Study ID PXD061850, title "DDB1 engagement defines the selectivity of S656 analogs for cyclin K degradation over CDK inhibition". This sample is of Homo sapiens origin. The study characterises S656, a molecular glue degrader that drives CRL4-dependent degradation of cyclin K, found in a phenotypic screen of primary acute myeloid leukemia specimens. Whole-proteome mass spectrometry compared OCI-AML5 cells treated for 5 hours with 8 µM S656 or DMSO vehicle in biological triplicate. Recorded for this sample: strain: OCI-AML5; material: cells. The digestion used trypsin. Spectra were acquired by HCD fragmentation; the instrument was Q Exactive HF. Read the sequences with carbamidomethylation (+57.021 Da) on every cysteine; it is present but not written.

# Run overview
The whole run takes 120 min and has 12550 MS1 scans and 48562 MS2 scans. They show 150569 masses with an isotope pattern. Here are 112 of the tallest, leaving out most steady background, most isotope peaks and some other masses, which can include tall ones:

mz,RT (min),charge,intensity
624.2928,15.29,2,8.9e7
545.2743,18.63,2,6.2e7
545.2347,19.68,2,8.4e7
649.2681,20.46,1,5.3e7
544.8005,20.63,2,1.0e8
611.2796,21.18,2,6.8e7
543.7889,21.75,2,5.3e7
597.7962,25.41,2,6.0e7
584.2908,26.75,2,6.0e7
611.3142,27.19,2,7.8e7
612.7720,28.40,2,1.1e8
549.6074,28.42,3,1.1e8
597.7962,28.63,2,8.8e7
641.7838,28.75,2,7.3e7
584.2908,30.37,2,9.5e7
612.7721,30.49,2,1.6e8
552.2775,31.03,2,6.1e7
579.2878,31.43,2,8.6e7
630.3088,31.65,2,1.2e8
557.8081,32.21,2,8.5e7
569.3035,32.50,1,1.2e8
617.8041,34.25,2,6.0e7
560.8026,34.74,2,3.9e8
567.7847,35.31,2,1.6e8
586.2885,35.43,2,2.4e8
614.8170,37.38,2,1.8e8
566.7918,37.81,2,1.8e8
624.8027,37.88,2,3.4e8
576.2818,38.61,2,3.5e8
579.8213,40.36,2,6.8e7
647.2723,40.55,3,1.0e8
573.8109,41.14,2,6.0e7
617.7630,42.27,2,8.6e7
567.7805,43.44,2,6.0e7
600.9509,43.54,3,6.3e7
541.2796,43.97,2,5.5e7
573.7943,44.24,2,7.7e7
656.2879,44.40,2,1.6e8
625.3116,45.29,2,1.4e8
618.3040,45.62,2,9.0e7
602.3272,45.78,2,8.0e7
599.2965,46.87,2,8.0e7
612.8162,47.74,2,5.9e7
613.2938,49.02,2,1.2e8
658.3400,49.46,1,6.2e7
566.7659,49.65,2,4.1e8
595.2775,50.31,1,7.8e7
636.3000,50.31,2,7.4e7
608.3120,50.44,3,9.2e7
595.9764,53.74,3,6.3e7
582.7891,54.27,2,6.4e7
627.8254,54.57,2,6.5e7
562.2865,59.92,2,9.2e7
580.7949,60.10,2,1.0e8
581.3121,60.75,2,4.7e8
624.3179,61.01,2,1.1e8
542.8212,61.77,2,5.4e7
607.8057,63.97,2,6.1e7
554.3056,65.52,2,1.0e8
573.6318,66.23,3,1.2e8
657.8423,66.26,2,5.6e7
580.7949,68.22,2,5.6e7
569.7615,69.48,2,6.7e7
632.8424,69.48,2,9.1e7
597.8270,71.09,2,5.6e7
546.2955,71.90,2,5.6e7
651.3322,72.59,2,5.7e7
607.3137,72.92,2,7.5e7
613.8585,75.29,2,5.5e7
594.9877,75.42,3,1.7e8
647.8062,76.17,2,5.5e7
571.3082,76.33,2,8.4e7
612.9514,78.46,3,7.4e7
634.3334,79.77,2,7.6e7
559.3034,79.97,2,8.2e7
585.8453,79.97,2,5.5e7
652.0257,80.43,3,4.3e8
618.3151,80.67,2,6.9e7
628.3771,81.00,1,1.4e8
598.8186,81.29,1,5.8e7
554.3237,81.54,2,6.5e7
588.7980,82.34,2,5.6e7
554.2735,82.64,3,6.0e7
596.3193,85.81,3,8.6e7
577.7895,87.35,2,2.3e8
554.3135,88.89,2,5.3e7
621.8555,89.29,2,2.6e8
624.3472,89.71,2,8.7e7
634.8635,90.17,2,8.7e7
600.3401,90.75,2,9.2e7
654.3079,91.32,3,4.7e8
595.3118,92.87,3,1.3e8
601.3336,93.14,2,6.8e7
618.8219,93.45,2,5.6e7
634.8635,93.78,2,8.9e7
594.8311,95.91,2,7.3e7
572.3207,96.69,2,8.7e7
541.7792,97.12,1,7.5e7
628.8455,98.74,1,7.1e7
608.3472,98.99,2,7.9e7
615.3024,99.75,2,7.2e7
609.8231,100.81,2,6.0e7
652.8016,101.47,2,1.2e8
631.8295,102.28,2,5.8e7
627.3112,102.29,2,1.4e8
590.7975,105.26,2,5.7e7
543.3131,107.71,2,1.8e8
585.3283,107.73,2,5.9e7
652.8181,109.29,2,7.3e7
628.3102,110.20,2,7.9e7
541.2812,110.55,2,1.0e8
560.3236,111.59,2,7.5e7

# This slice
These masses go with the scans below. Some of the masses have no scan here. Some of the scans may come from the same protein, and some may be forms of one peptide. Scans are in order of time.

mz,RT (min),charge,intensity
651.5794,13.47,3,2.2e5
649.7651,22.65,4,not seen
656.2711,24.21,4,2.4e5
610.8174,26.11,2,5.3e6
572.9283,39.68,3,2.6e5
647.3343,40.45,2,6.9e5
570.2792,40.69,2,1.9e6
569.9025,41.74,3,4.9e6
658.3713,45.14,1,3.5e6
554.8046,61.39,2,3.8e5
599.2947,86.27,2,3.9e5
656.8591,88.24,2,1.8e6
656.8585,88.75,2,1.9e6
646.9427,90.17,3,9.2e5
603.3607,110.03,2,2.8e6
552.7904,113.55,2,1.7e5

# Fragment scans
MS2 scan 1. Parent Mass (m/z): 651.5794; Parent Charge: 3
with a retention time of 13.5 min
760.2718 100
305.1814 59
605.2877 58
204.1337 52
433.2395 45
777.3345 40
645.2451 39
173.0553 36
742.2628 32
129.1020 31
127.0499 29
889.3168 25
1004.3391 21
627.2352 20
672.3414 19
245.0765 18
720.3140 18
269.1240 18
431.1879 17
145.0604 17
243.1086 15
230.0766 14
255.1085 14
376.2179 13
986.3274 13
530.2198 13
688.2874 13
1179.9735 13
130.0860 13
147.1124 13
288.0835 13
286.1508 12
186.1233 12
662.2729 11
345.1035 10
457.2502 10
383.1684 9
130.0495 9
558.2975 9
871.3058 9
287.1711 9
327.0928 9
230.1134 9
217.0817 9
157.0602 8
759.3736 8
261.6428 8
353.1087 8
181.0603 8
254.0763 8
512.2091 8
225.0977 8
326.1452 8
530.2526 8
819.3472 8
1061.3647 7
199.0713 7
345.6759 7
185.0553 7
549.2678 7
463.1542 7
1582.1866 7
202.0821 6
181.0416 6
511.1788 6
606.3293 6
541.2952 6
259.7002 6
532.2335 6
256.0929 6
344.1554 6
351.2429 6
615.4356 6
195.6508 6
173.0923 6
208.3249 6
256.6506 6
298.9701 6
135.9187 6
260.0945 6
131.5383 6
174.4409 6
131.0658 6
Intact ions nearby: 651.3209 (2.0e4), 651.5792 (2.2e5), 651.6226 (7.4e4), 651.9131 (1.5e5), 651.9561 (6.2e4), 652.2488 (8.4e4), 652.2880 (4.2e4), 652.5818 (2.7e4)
Proposed sequence: ERDEDDEDGDGDGDGATGK
ID confidence: near certain, 99%
Source protein: Methionine aminopeptidase 2 (METAP2, P50579)
Fragment assignments: 129.1020 (y1-18); 130.0860 (y1-17); 145.0604 (int. DG-28); 147.1124 (y1); 173.0553 (int. DG); 173.0923 (int. AT); 186.1233 (y2-18); 204.1337 (y2); 217.0817 (int. DE-28); 230.0766 (int. GDG); 230.1134 (int. GAT); 245.0765 (int. DE); 269.1240 (b2-17); 286.1508 (b2); 287.1711 (y3-18); 288.0835 (int. DGD); 305.1814 (y3); 345.1035 (int. DGDG); 376.2179 (y4); 383.1684 (b3-18); 433.2395 (y5); 512.2091 (b4-18); 530.2198 (b4); 530.2526 (y6-18); 605.2877 (y7); 627.2352 (b5-18); 645.2451 (b5); 720.3140 (y8); 742.2628 (b6-18); 760.2718 (b6); 777.3345 (y9); 871.3058 (b7-18); 889.3168 (b7); 986.3274 (b8-18); 1004.3391 (b8); 1061.3647 (b9)

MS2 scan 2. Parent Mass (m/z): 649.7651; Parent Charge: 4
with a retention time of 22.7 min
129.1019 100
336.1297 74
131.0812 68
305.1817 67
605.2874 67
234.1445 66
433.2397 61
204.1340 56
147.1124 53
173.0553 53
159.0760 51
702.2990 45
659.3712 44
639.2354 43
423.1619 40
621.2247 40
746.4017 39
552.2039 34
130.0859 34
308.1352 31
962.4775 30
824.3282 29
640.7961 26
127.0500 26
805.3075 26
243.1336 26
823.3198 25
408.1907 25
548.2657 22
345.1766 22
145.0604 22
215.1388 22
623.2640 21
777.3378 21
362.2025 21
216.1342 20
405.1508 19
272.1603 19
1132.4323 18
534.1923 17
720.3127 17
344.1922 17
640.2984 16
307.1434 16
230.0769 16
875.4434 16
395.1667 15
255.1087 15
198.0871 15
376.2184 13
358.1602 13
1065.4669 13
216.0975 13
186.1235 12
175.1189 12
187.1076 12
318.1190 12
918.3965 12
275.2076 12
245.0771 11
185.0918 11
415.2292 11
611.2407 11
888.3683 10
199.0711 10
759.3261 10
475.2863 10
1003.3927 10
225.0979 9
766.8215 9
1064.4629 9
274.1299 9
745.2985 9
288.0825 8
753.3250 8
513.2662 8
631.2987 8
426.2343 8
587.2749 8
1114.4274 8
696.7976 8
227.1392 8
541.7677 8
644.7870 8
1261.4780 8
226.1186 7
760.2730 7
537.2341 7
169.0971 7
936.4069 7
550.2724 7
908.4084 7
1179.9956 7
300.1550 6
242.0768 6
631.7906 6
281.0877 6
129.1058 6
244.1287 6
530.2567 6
Relative to scan 1, the neutral mass is about 643.31 Da heavier. Recurring here: that scan's y1, y2, y3, y4, y5, y7, y8 and y9.
Proposed sequence: SALEDKERDEDDEDGDGDGDGATGK
ID confidence: near certain, 99%
Source protein: Methionine aminopeptidase 2 (METAP2, P50579)
Fragment assignments: 129.1019 (y1-18); 130.0859 (y1-17); 131.0812 (a2); 147.1124 (y1); 159.0760 (b2); 186.1235 (y2-18); 187.1076 (y2-17); 204.1340 (y2); 230.0769 (int. GDG); 272.1603 (b3); 288.0825 (int. DGD); 305.1817 (y3); 358.1602 (int. LED); 376.2184 (y4); 415.2292 (y5-18); 433.2397 (y5); 530.2567 (y6-18); 548.2657 (y6); 587.2749 (b10^2); 605.2874 (y7); 644.7870 (b11^2); 702.2990 (b12^2); 720.3127 (y8); 759.3261 (y9-18); 766.8215 (b13^2); 777.3378 (y9); 824.3282 (b14^2)

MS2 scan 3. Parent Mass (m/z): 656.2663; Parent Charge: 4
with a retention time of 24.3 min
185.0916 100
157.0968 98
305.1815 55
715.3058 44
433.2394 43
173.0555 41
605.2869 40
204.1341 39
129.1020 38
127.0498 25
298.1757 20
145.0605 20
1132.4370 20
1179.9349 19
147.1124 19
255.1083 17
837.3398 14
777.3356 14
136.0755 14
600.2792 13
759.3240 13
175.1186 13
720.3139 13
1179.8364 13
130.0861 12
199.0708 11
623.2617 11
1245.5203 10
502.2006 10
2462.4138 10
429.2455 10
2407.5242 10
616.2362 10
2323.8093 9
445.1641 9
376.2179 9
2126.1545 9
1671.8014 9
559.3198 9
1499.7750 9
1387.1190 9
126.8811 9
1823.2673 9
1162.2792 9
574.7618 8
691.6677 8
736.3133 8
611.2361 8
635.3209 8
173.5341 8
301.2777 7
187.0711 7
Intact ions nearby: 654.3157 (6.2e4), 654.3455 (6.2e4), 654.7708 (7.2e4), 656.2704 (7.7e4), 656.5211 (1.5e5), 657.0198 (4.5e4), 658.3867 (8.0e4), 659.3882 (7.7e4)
Relative to scan 2, the neutral mass is about 26.00 Da heavier. Recurring here: that scan's y1, y2, y3, y4, y5, y7, y8 and y9. Moved by the same mass, divided by the ion's charge: scan 2's b10^2 to 600.2792, b12^2 to 715.3058, b14^2 to 837.3398.
Proposed sequence: [+26.0157]-SALEDKERDEDDEDGDGDGDGATGK
ID confidence: very likely, 85%
Runners-up: none of these (long shot, 15%)
Source protein: Methionine aminopeptidase 2 (METAP2, P50579)
Fragment assignments: 129.1020 (y1-18); 130.0861 (y1-17); 145.0605 (int. DG-28); 147.1124 (y1); 157.0968 (a2); 173.0555 (int. DG); 185.0916 (b2); 204.1341 (y2); 298.1757 (b3); 305.1815 (y3); 376.2179 (y4); 433.2394 (y5); 600.2792 (b10^2); 605.2869 (y7); 715.3058 (b12^2); 720.3139 (y8); 759.3240 (y9-18); 777.3356 (y9); 837.3398 (b14^2)

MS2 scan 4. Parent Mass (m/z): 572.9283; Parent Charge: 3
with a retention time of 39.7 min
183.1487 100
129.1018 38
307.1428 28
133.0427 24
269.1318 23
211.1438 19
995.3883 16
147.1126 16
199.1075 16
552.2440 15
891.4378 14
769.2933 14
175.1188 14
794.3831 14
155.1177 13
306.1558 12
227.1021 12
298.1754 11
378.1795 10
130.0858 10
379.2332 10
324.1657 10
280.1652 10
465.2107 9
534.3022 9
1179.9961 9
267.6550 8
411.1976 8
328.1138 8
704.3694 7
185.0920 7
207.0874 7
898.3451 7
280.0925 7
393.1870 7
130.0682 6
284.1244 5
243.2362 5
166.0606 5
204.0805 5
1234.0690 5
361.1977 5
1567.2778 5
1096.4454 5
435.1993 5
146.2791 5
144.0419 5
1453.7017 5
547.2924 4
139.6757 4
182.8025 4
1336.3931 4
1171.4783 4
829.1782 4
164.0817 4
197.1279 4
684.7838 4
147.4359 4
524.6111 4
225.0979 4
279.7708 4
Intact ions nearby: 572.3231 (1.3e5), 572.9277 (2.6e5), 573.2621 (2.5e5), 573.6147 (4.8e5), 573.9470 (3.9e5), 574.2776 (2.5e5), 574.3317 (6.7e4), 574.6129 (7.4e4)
Proposed sequence: [+26.0157]-AISVHSTPEGCSSACK
ID confidence: very likely, 85%
Runners-up: none of these (long shot, 15%)
Source protein: Insulin-like growth factor 2 mRNA-binding protein 1 (IGF2BP1, Q9NZI8)
Fragment assignments: 129.1018 (y1-18); 130.0858 (y1-17); 133.0427 (Imm-C(cam)); 147.1126 (y1); 183.1487 (a2); 199.1075 (int. TP); 207.0874 (int. HS-18); 211.1438 (b2); 225.0979 (int. HS); 227.1021 (int. PE); 267.6550 (b5^2); 280.1652 (b3-18); 284.1244 (int. PEG); 298.1754 (b3); 306.1558 (int. SVH-18); 307.1428 (y2); 324.1657 (int. SVH); 378.1795 (y3); 379.2332 (b4-18); 411.1976 (int. SVHS); 465.2107 (y4); 534.3022 (b5); 552.2440 (y5); 704.3694 (b7-18); 769.2933 (y7); 898.3451 (y8); 995.3883 (y9); 1096.4454 (y10)

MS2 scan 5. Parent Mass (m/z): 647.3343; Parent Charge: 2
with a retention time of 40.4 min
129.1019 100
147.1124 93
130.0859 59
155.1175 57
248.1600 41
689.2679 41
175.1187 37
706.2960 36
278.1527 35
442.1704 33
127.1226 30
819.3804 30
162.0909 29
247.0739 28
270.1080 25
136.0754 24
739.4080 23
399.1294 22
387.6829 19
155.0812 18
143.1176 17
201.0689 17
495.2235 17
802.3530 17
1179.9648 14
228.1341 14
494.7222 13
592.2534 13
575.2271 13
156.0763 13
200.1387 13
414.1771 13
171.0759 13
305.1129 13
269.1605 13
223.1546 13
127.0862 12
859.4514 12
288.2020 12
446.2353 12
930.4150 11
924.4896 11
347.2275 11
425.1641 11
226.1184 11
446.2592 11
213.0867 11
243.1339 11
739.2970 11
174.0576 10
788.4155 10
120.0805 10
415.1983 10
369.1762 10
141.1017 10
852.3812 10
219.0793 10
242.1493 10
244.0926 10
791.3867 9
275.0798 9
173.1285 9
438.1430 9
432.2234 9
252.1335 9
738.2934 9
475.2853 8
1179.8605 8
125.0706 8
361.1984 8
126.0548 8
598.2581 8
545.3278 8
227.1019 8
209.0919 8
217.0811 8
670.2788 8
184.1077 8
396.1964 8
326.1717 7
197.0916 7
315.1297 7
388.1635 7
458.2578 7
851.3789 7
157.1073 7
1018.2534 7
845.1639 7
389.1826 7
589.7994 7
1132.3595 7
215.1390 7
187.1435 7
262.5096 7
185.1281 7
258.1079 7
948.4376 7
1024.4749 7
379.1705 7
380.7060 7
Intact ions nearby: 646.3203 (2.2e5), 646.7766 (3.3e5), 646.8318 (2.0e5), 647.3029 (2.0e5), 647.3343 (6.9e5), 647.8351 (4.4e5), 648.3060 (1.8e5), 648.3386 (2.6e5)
Proposed sequence: [+26.0157]-KNYCNIQVTK
ID confidence: very likely, 90%
Source protein: Coatomer subunit delta (ARCN1, P48444)
Fragment assignments: 127.1226 (a1); 129.1019 (y1-18); 130.0859 (y1-17); 136.0754 (Imm-Y); 147.1124 (y1); 155.1175 (b1); 248.1600 (y2); 252.1335 (b2-17); 269.1605 (b2); 347.2275 (y3); 388.1635 (int. CNI); 415.1983 (b3-17); 432.2234 (b3); 438.1430 (int. NYC); 458.2578 (y4-17); 475.2853 (y4); 575.2271 (b4-17); 592.2534 (b4); 689.2679 (b5-17); 706.2960 (b5); 791.3867 (a6); 802.3530 (b6-17); 819.3804 (b6); 930.4150 (b7-17)

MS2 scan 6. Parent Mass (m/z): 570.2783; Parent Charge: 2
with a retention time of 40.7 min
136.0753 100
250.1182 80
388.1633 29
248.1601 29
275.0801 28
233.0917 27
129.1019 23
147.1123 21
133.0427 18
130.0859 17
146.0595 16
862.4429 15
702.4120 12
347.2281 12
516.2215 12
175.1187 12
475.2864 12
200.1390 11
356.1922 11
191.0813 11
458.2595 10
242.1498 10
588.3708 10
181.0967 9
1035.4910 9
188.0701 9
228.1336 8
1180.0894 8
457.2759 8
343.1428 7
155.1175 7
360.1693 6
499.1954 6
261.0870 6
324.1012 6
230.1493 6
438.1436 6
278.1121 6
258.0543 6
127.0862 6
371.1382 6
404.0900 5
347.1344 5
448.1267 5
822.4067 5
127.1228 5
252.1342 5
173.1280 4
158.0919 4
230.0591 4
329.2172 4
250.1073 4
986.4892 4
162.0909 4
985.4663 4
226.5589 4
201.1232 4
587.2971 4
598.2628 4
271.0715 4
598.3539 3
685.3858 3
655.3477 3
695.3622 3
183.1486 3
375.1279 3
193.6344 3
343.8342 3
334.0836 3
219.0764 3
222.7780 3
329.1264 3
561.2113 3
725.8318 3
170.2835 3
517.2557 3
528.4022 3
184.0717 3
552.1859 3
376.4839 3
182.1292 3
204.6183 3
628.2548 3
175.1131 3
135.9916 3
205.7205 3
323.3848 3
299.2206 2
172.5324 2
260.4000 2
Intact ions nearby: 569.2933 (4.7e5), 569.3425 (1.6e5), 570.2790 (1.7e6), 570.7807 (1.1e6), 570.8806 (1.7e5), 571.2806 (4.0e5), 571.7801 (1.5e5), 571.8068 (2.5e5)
Relative to scan 5, this peptide measures about 154.11 Da lighter. The peaks in common include that scan's y1, y2, y3 and y4. Moved by the same mass: that scan's b3 to 278.1121 (b2 here), b4 to 438.1436 (b3 here), b5 to 552.1859 (b4 here).
Proposed sequence: NYCNIQVTK
ID confidence: near certain, 99%
Source protein: Coatomer subunit delta (ARCN1, P48444)
Fragment assignments: 129.1019 (y1-18); 130.0859 (y1-17); 133.0427 (Imm-C(cam)); 136.0753 (Imm-Y); 147.1123 (y1); 173.1280 (int. VT-28); 200.1390 (int. NI-28); 201.1232 (int. VT); 228.1336 (int. NI); 230.1493 (y2-18); 242.1498 (int. IQ); 248.1601 (y2); 250.1182 (a2); 261.0870 (b2-17); 275.0801 (int. CN); 278.1121 (b2); 324.1012 (int. YC); 329.2172 (y3-18); 347.2281 (y3); 356.1922 (int. NIQ); 388.1633 (int. CNI); 438.1436 (b3); 457.2759 (y4-18); 458.2595 (y4-17); 475.2864 (y4); 516.2215 (int. CNIQ); 552.1859 (b4); 588.3708 (y5); 685.3858 (y6-17); 702.4120 (y6); 862.4429 (y7)

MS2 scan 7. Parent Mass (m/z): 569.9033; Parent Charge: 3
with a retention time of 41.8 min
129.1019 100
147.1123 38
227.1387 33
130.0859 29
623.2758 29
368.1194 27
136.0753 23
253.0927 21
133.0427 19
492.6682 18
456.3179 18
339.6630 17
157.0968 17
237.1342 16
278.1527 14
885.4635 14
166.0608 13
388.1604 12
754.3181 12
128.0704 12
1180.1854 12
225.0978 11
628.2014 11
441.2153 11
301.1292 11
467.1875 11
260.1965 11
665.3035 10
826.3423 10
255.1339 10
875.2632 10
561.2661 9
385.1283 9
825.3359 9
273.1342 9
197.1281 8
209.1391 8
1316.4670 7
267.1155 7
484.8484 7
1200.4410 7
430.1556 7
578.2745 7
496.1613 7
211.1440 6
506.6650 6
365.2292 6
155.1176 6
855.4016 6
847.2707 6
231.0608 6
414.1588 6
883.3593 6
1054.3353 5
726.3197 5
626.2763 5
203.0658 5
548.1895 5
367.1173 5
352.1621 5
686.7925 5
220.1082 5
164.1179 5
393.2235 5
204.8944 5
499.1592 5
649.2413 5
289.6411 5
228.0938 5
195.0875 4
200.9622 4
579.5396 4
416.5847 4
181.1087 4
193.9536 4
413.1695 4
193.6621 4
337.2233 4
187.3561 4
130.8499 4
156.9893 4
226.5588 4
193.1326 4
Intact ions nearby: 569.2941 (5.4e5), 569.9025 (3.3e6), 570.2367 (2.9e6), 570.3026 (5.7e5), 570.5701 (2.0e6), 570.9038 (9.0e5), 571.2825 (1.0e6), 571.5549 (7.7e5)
Proposed sequence: GVVHDDMECSHYMK
ID confidence: near certain, 99%
Source protein: Methionine aminopeptidase 2 (METAP2, P50579)
Fragment assignments: 129.1019 (a2); 130.0859 (y1-17); 133.0427 (Imm-C(cam)); 136.0753 (Imm-Y); 147.1123 (y1); 157.0968 (b2); 278.1527 (y2); 289.6411 (y4^2); 352.1621 (int. VHD); 365.2292 (a4); 367.1173 (int. CSH-18); 368.1194 (int. HDD); 385.1283 (int. CSH); 388.1604 (int. SHY); 393.2235 (b4); 413.1695 (y6^2); 441.2153 (y3); 467.1875 (int. VHDD); 484.8484 (y11^3); 499.1592 (int. HDDM); 548.1895 (int. CSHY); 578.2745 (y4); 623.2758 (b6); 665.3035 (y5); 726.3197 (a7); 754.3181 (b7); 825.3359 (y6); 883.3593 (b8); 1200.4410 (y9)

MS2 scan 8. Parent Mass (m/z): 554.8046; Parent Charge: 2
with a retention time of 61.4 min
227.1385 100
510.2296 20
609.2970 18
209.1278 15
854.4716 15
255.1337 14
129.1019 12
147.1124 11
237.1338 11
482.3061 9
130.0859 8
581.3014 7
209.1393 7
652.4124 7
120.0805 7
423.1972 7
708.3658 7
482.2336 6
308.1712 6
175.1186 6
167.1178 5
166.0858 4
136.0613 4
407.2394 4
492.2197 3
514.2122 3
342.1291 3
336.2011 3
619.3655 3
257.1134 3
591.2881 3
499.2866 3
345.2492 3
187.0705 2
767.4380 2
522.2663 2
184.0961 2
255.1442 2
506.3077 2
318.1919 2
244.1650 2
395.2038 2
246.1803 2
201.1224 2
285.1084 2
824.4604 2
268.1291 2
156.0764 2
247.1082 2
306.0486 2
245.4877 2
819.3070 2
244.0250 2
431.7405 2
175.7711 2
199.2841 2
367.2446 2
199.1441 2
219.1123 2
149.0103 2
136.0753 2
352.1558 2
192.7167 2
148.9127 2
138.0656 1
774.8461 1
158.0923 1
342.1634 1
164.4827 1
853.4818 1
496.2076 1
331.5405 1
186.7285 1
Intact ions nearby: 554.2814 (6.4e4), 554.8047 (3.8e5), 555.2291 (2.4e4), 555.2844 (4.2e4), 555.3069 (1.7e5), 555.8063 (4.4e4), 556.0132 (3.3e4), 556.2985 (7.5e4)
Proposed sequence: [+26.0157]-DLSDGIHVVK
ID confidence: very likely, 85%
Runners-up: none of these (long shot, 15%)
Source protein: Cytoskeleton-associated protein 4 (CKAP4, Q07065)
Fragment assignments: 129.1019 (y1-18); 130.0859 (y1-17); 147.1124 (y1); 199.1441 (int. VV); 201.1224 (int. LS); 209.1393 (int. HV-28); 227.1385 (a2); 237.1338 (int. HV); 246.1803 (y2); 255.1337 (b2); 308.1712 (int. GIH); 336.2011 (int. HVV); 342.1634 (b3); 345.2492 (y3); 407.2394 (int. GIHV); 423.1972 (int. DGIH); 482.3061 (y4); 496.2076 (b5-18); 514.2122 (b5); 652.4124 (y6); 767.4380 (y7); 854.4716 (y8)

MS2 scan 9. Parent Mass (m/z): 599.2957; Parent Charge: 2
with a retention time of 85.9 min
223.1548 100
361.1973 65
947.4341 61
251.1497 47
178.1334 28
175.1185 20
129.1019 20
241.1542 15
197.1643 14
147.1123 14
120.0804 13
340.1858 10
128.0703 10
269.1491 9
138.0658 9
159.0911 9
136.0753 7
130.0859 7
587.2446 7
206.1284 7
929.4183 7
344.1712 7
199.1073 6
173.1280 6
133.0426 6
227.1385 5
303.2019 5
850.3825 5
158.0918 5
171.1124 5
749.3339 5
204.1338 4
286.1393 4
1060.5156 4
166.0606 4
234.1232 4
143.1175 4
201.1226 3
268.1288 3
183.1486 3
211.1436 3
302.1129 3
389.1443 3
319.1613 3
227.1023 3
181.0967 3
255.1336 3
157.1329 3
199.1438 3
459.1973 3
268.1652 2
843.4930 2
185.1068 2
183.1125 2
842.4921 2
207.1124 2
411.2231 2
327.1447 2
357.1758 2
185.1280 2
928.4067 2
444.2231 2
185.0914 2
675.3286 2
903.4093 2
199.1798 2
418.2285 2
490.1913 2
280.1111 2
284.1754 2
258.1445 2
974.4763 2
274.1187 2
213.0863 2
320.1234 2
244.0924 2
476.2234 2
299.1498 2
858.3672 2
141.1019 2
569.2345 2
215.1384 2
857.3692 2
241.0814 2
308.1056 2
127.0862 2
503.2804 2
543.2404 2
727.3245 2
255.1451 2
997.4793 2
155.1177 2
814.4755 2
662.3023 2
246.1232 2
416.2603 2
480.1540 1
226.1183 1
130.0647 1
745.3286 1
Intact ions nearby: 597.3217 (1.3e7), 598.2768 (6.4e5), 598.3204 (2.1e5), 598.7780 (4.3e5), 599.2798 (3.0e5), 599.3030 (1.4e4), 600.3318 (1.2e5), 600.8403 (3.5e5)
Proposed sequence: HLPTSWDWR
ID confidence: near certain, 99%
Source protein: Dipeptidyl peptidase 1 (CTSC, P53634)
Fragment assignments: 158.0918 (y1-17); 159.0911 (Imm-W); 171.1124 (int. PT-28); 175.1185 (y1); 181.0967 (int. PT-18); 183.1486 (int. LP-28); 199.1073 (int. PT); 211.1436 (int. LP); 223.1548 (a2); 246.1232 (int. SW-28); 251.1497 (b2); 268.1288 (int. PTS-18); 274.1187 (int. SW); 286.1393 (int. PTS); 302.1129 (int. WD); 344.1712 (y2-17); 361.1973 (y2); 389.1443 (int. SWD); 459.1973 (y3-17); 476.2234 (y3); 490.1913 (int. TSWD); 587.2446 (int. PTSWD); 662.3023 (y4); 749.3339 (y5); 850.3825 (y6); 929.4183 (y7-18); 947.4341 (y7); 1060.5156 (y8)

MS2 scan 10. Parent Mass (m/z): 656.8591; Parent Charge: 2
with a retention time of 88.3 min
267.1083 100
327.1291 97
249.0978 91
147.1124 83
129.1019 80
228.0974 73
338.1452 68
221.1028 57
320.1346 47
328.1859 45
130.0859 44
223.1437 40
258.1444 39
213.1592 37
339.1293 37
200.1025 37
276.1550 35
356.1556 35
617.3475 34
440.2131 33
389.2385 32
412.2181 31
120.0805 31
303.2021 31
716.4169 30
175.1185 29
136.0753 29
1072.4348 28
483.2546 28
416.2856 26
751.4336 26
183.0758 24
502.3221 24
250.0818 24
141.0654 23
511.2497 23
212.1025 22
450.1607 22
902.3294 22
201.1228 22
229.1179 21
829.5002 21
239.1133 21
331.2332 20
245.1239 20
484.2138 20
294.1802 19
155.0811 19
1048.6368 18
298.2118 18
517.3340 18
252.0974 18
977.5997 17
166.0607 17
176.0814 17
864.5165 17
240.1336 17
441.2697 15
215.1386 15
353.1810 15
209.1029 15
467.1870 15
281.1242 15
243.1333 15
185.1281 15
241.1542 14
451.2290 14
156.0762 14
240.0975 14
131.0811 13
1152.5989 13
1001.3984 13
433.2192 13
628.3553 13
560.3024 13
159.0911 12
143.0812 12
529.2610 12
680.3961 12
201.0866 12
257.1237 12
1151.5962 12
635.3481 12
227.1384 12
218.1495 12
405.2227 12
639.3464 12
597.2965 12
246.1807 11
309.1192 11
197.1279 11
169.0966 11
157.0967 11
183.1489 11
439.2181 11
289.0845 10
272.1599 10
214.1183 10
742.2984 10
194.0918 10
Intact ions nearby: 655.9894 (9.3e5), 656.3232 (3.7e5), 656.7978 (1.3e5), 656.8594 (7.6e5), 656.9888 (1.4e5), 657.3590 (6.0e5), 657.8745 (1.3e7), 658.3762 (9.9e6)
Proposed sequence: [+26.0157]-SNQQLVDIIEK
ID confidence: likely, 80%
Runners-up: none of these (long shot, 20%)
Source protein: Proteasome activator complex subunit 3 (PSME3, P61289), if the peptide is right
Fragment assignments: 129.1019 (y1-18); 130.0859 (y1-17); 147.1124 (y1); 200.1025 (a2); 228.0974 (b2); 258.1444 (y2-18); 276.1550 (y2); 328.1859 (int. LVD); 338.1452 (b3-18); 339.1293 (b3-17); 356.1556 (b3); 389.2385 (y3); 441.2697 (int. LVDI); 467.1870 (b4-17); 484.2138 (b4); 502.3221 (y4); 597.2965 (b5); 617.3475 (y5); 716.4169 (y6); 829.5002 (y7)

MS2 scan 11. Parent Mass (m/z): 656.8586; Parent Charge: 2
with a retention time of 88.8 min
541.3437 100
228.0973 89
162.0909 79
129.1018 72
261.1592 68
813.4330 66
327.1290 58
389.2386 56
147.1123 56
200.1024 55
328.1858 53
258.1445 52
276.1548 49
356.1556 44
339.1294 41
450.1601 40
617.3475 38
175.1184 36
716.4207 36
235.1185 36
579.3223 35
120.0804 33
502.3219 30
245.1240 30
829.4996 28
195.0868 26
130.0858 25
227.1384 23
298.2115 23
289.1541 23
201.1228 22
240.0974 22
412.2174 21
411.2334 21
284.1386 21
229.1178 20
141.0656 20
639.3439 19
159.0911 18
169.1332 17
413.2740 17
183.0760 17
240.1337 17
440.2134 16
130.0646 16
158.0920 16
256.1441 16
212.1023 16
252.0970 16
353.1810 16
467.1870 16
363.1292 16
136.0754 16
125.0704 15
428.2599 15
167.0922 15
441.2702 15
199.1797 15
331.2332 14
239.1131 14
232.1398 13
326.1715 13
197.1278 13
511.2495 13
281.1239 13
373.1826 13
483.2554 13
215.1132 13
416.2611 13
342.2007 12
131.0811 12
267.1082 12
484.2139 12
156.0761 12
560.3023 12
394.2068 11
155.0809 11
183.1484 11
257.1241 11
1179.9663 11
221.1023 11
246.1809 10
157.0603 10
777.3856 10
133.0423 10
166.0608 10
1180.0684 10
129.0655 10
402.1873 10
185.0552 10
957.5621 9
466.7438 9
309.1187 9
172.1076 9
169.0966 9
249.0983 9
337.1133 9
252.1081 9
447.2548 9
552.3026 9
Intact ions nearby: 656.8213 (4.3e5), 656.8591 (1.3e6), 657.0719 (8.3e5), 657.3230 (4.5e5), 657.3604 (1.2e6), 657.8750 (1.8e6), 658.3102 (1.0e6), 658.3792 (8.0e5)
Proposed sequence: [+26.0157]-SNQQLVDIIEK
ID confidence: likely, 80%
Runners-up: none of these (long shot, 20%)
Source protein: Proteasome activator complex subunit 3 (PSME3, P61289), if the peptide is right
Fragment assignments: 129.1018 (y1-18); 130.0858 (y1-17); 147.1123 (y1); 200.1024 (a2); 228.0973 (b2); 258.1445 (y2-18); 276.1548 (y2); 328.1858 (int. LVD); 339.1294 (b3-17); 342.2007 (int. DII); 356.1556 (b3); 389.2386 (y3); 441.2702 (int. LVDI); 467.1870 (b4-17); 484.2139 (b4); 502.3219 (y4); 617.3475 (y5); 716.4207 (y6); 829.4996 (y7); 957.5621 (y8)

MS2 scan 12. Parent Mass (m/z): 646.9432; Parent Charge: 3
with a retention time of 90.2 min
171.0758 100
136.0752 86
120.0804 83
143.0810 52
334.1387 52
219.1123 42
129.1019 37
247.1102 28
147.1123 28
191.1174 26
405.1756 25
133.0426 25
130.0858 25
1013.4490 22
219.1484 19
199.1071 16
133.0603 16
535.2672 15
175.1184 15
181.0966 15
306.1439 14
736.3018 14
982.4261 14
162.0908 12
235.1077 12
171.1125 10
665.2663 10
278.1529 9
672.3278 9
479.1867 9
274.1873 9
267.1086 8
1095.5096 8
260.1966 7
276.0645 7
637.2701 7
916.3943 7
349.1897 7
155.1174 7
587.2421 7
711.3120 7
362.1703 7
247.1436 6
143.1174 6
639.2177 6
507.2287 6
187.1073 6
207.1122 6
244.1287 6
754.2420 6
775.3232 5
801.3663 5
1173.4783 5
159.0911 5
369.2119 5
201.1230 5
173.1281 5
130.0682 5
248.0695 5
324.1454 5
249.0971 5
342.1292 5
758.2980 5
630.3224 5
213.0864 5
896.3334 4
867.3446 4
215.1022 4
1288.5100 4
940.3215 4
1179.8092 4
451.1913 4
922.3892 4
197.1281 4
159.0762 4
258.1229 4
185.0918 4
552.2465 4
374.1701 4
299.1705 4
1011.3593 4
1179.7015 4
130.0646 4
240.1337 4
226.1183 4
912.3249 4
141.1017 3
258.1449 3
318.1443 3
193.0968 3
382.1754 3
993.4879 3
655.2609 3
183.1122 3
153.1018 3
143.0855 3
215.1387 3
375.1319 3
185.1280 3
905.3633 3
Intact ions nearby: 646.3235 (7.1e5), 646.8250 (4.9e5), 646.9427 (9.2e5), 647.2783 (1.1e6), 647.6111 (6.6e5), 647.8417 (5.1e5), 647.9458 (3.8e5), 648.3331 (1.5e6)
Proposed sequence: [+26.0157]-SGYAFVDCPDEHWAMK
ID confidence: very likely, 90%
Source protein: Insulin-like growth factor 2 mRNA-binding protein 1 (IGF2BP1, Q9NZI8)
Fragment assignments: 120.0804 (Imm-F); 129.1019 (y1-18); 130.0858 (y1-17); 133.0426 (Imm-C(cam)); 136.0752 (Imm-Y); 143.0810 (a2); 147.1123 (y1); 159.0911 (Imm-W); 171.0758 (b2); 185.0918 (int. PD-28); 187.1073 (int. VD-28); 191.1174 (int. AF-28); 207.1122 (int. YA-28); 213.0864 (int. PD); 215.1022 (int. VD); 219.1123 (int. AF); 219.1484 (int. FV-28); 235.1077 (int. YA); 247.1436 (int. FV); 248.0695 (int. DC-28); 249.0971 (int. EH-18); 258.1229 (int. WA); 267.1086 (int. EH); 276.0645 (int. DC); 278.1529 (y2); 306.1439 (a3); 324.1454 (int. HW); 334.1387 (b3); 342.1292 (int. PDE); 349.1897 (y3); 362.1703 (int. FVD); 375.1319 (int. VDC); 382.1754 (int. YAF); 405.1756 (b4); 479.1867 (int. PDEH); 507.2287 (y8^2); 535.2672 (y4); 552.2465 (b5); 587.2421 (y9^2); 665.2663 (int. PDEHW); 672.3278 (y5); 736.3018 (int. PDEHWA); 801.3663 (y6); 916.3943 (y7); 1013.4490 (y8); 1173.4783 (y9); 1288.5100 (y10)

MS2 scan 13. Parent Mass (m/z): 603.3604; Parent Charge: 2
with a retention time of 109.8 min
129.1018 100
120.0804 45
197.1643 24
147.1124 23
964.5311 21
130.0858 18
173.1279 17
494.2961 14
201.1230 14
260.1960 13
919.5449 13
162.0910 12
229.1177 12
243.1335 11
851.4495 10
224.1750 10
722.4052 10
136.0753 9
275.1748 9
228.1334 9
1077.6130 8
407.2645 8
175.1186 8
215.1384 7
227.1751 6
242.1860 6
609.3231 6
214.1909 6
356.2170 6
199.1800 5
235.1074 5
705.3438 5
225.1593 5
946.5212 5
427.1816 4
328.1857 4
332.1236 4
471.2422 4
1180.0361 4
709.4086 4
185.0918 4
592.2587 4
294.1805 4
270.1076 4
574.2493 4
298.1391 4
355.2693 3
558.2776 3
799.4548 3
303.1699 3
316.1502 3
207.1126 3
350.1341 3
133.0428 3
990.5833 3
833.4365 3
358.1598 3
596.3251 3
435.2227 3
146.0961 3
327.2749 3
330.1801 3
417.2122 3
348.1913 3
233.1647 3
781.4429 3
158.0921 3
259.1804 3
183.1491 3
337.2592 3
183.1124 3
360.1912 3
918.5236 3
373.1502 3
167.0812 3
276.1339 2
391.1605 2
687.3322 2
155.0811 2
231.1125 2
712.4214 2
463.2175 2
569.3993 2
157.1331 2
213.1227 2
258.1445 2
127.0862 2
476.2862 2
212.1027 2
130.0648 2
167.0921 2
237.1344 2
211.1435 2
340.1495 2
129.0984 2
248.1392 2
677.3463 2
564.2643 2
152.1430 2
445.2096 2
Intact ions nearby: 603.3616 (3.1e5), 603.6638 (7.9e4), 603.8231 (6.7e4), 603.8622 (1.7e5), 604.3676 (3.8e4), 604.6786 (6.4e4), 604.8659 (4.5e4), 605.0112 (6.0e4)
Proposed sequence: KLLELDSFLK
ID confidence: near certain, 99%
Source protein: Proteasome activator complex subunit 3 (PSME3, P61289)
Fragment assignments: 120.0804 (Imm-F); 129.1018 (y1-18); 130.0858 (y1-17); 147.1124 (y1); 214.1909 (a2); 224.1750 (b2-18); 225.1593 (b2-17); 242.1860 (b2); 260.1960 (y2); 298.1391 (int. LDS-18); 316.1502 (int. LDS); 327.2749 (a3); 330.1801 (int. SFL-18); 332.1236 (int. DSF-18); 337.2592 (b3-18); 340.1495 (int. ELD-18); 348.1913 (int. SFL); 350.1341 (int. DSF); 355.2693 (b3); 356.2170 (int. LLE); 358.1598 (int. ELD); 407.2645 (y3); 463.2175 (int. LDSF); 471.2422 (int. LELD); 476.2862 (y4-18); 494.2961 (y4); 609.3231 (y5); 712.4214 (b6); 722.4052 (y6); 781.4429 (b7-18); 799.4548 (b7); 833.4365 (y7-18); 851.4495 (y7); 918.5236 (a8); 946.5212 (b8); 964.5311 (y8); 1077.6130 (y9)

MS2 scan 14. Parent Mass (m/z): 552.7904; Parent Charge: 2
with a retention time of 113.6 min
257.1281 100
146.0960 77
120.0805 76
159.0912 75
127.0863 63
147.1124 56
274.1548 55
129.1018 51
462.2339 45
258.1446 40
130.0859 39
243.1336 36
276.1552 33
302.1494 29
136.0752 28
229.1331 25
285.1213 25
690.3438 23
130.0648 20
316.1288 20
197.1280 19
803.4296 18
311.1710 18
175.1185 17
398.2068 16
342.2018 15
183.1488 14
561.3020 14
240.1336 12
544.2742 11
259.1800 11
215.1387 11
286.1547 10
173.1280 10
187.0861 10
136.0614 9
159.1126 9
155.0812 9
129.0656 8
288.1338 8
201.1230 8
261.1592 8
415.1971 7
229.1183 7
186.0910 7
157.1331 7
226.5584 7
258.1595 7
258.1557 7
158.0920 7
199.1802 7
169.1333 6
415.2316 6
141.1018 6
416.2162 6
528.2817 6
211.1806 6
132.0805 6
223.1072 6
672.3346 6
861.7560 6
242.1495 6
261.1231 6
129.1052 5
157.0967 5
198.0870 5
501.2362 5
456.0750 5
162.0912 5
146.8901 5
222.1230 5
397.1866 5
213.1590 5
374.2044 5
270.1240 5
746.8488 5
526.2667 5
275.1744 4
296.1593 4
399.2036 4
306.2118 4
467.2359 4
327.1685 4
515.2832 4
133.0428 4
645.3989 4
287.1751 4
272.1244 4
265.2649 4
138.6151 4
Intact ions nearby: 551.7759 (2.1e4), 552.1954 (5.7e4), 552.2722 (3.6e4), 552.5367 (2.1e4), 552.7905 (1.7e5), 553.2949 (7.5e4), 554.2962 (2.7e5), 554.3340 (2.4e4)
Proposed sequence: [+26.0157]-QFLEVWEK
ID confidence: very likely, 85%
Runners-up: none of these (long shot, 15%)
Source protein: Acylamino-acid-releasing enzyme (APEH, P13798)
Fragment assignments: 120.0805 (Imm-F); 127.0863 (a1); 129.1018 (y1-18); 130.0859 (y1-17); 147.1124 (y1); 155.0812 (b1); 159.0912 (Imm-W); 201.1230 (int. EV-28); 215.1387 (int. LE-28); 229.1183 (int. EV); 243.1336 (int. LE); 258.1446 (y2-18); 258.1595 (int. VW-28); 261.1592 (int. FL); 274.1548 (a2); 276.1552 (y2); 285.1213 (b2-17); 286.1547 (int. VW); 288.1338 (int. WE-28); 302.1494 (b2); 316.1288 (int. WE); 342.2018 (int. LEV); 397.1866 (int. EVW-18); 398.2068 (b3-17); 415.1971 (int. EVW); 415.2316 (b3); 462.2339 (y3); 467.2359 (y7-17^2); 526.2667 (b4-18); 528.2817 (int. LEVW); 544.2742 (b4); 561.3020 (y4); 672.3346 (y5-18); 690.3438 (y5); 803.4296 (y6)

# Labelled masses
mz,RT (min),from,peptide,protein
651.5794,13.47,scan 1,ERDEDDEDGDGDGDGATGK,METAP2
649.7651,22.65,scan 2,SALEDKERDEDDEDGDGDGDGATGK,METAP2
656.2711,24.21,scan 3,[+26.0157]-SALEDKERDEDDEDGDGDGDGATGK,METAP2
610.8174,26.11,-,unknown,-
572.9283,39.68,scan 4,[+26.0157]-AISVHSTPEGCSSACK,IGF2BP1
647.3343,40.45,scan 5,[+26.0157]-KNYCNIQVTK,ARCN1
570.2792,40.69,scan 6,NYCNIQVTK,ARCN1
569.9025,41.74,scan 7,GVVHDDMECSHYMK,METAP2
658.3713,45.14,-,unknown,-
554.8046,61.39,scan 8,[+26.0157]-DLSDGIHVVK,CKAP4
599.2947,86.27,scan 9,HLPTSWDWR,CTSC
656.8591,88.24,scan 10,[+26.0157]-SNQQLVDIIEK (uncertain),"PSME3, if the peptide is right"
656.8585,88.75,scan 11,[+26.0157]-SNQQLVDIIEK (uncertain),"PSME3, if the peptide is right"
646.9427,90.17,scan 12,[+26.0157]-SGYAFVDCPDEHWAMK,IGF2BP1
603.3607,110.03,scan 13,KLLELDSFLK,PSME3
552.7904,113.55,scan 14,[+26.0157]-QFLEVWEK,APEH

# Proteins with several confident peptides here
- Scans 1, 2, 3 and 7: 3 peptides of Methionine aminopeptidase 2 (METAP2, P50579). These scans cover residues 74-98 and 372-385 of its 478 residues.
- Scans 4 and 12: 2 peptides of Insulin-like growth factor 2 mRNA-binding protein 1 (IGF2BP1, Q9NZI8). These scans cover residues 37-52 and 243-258 of its 577 residues.
- Scans 5 and 6: 2 peptides of Coatomer subunit delta (ARCN1, P48444). These scans cover residues 476-485 of its 511 residues.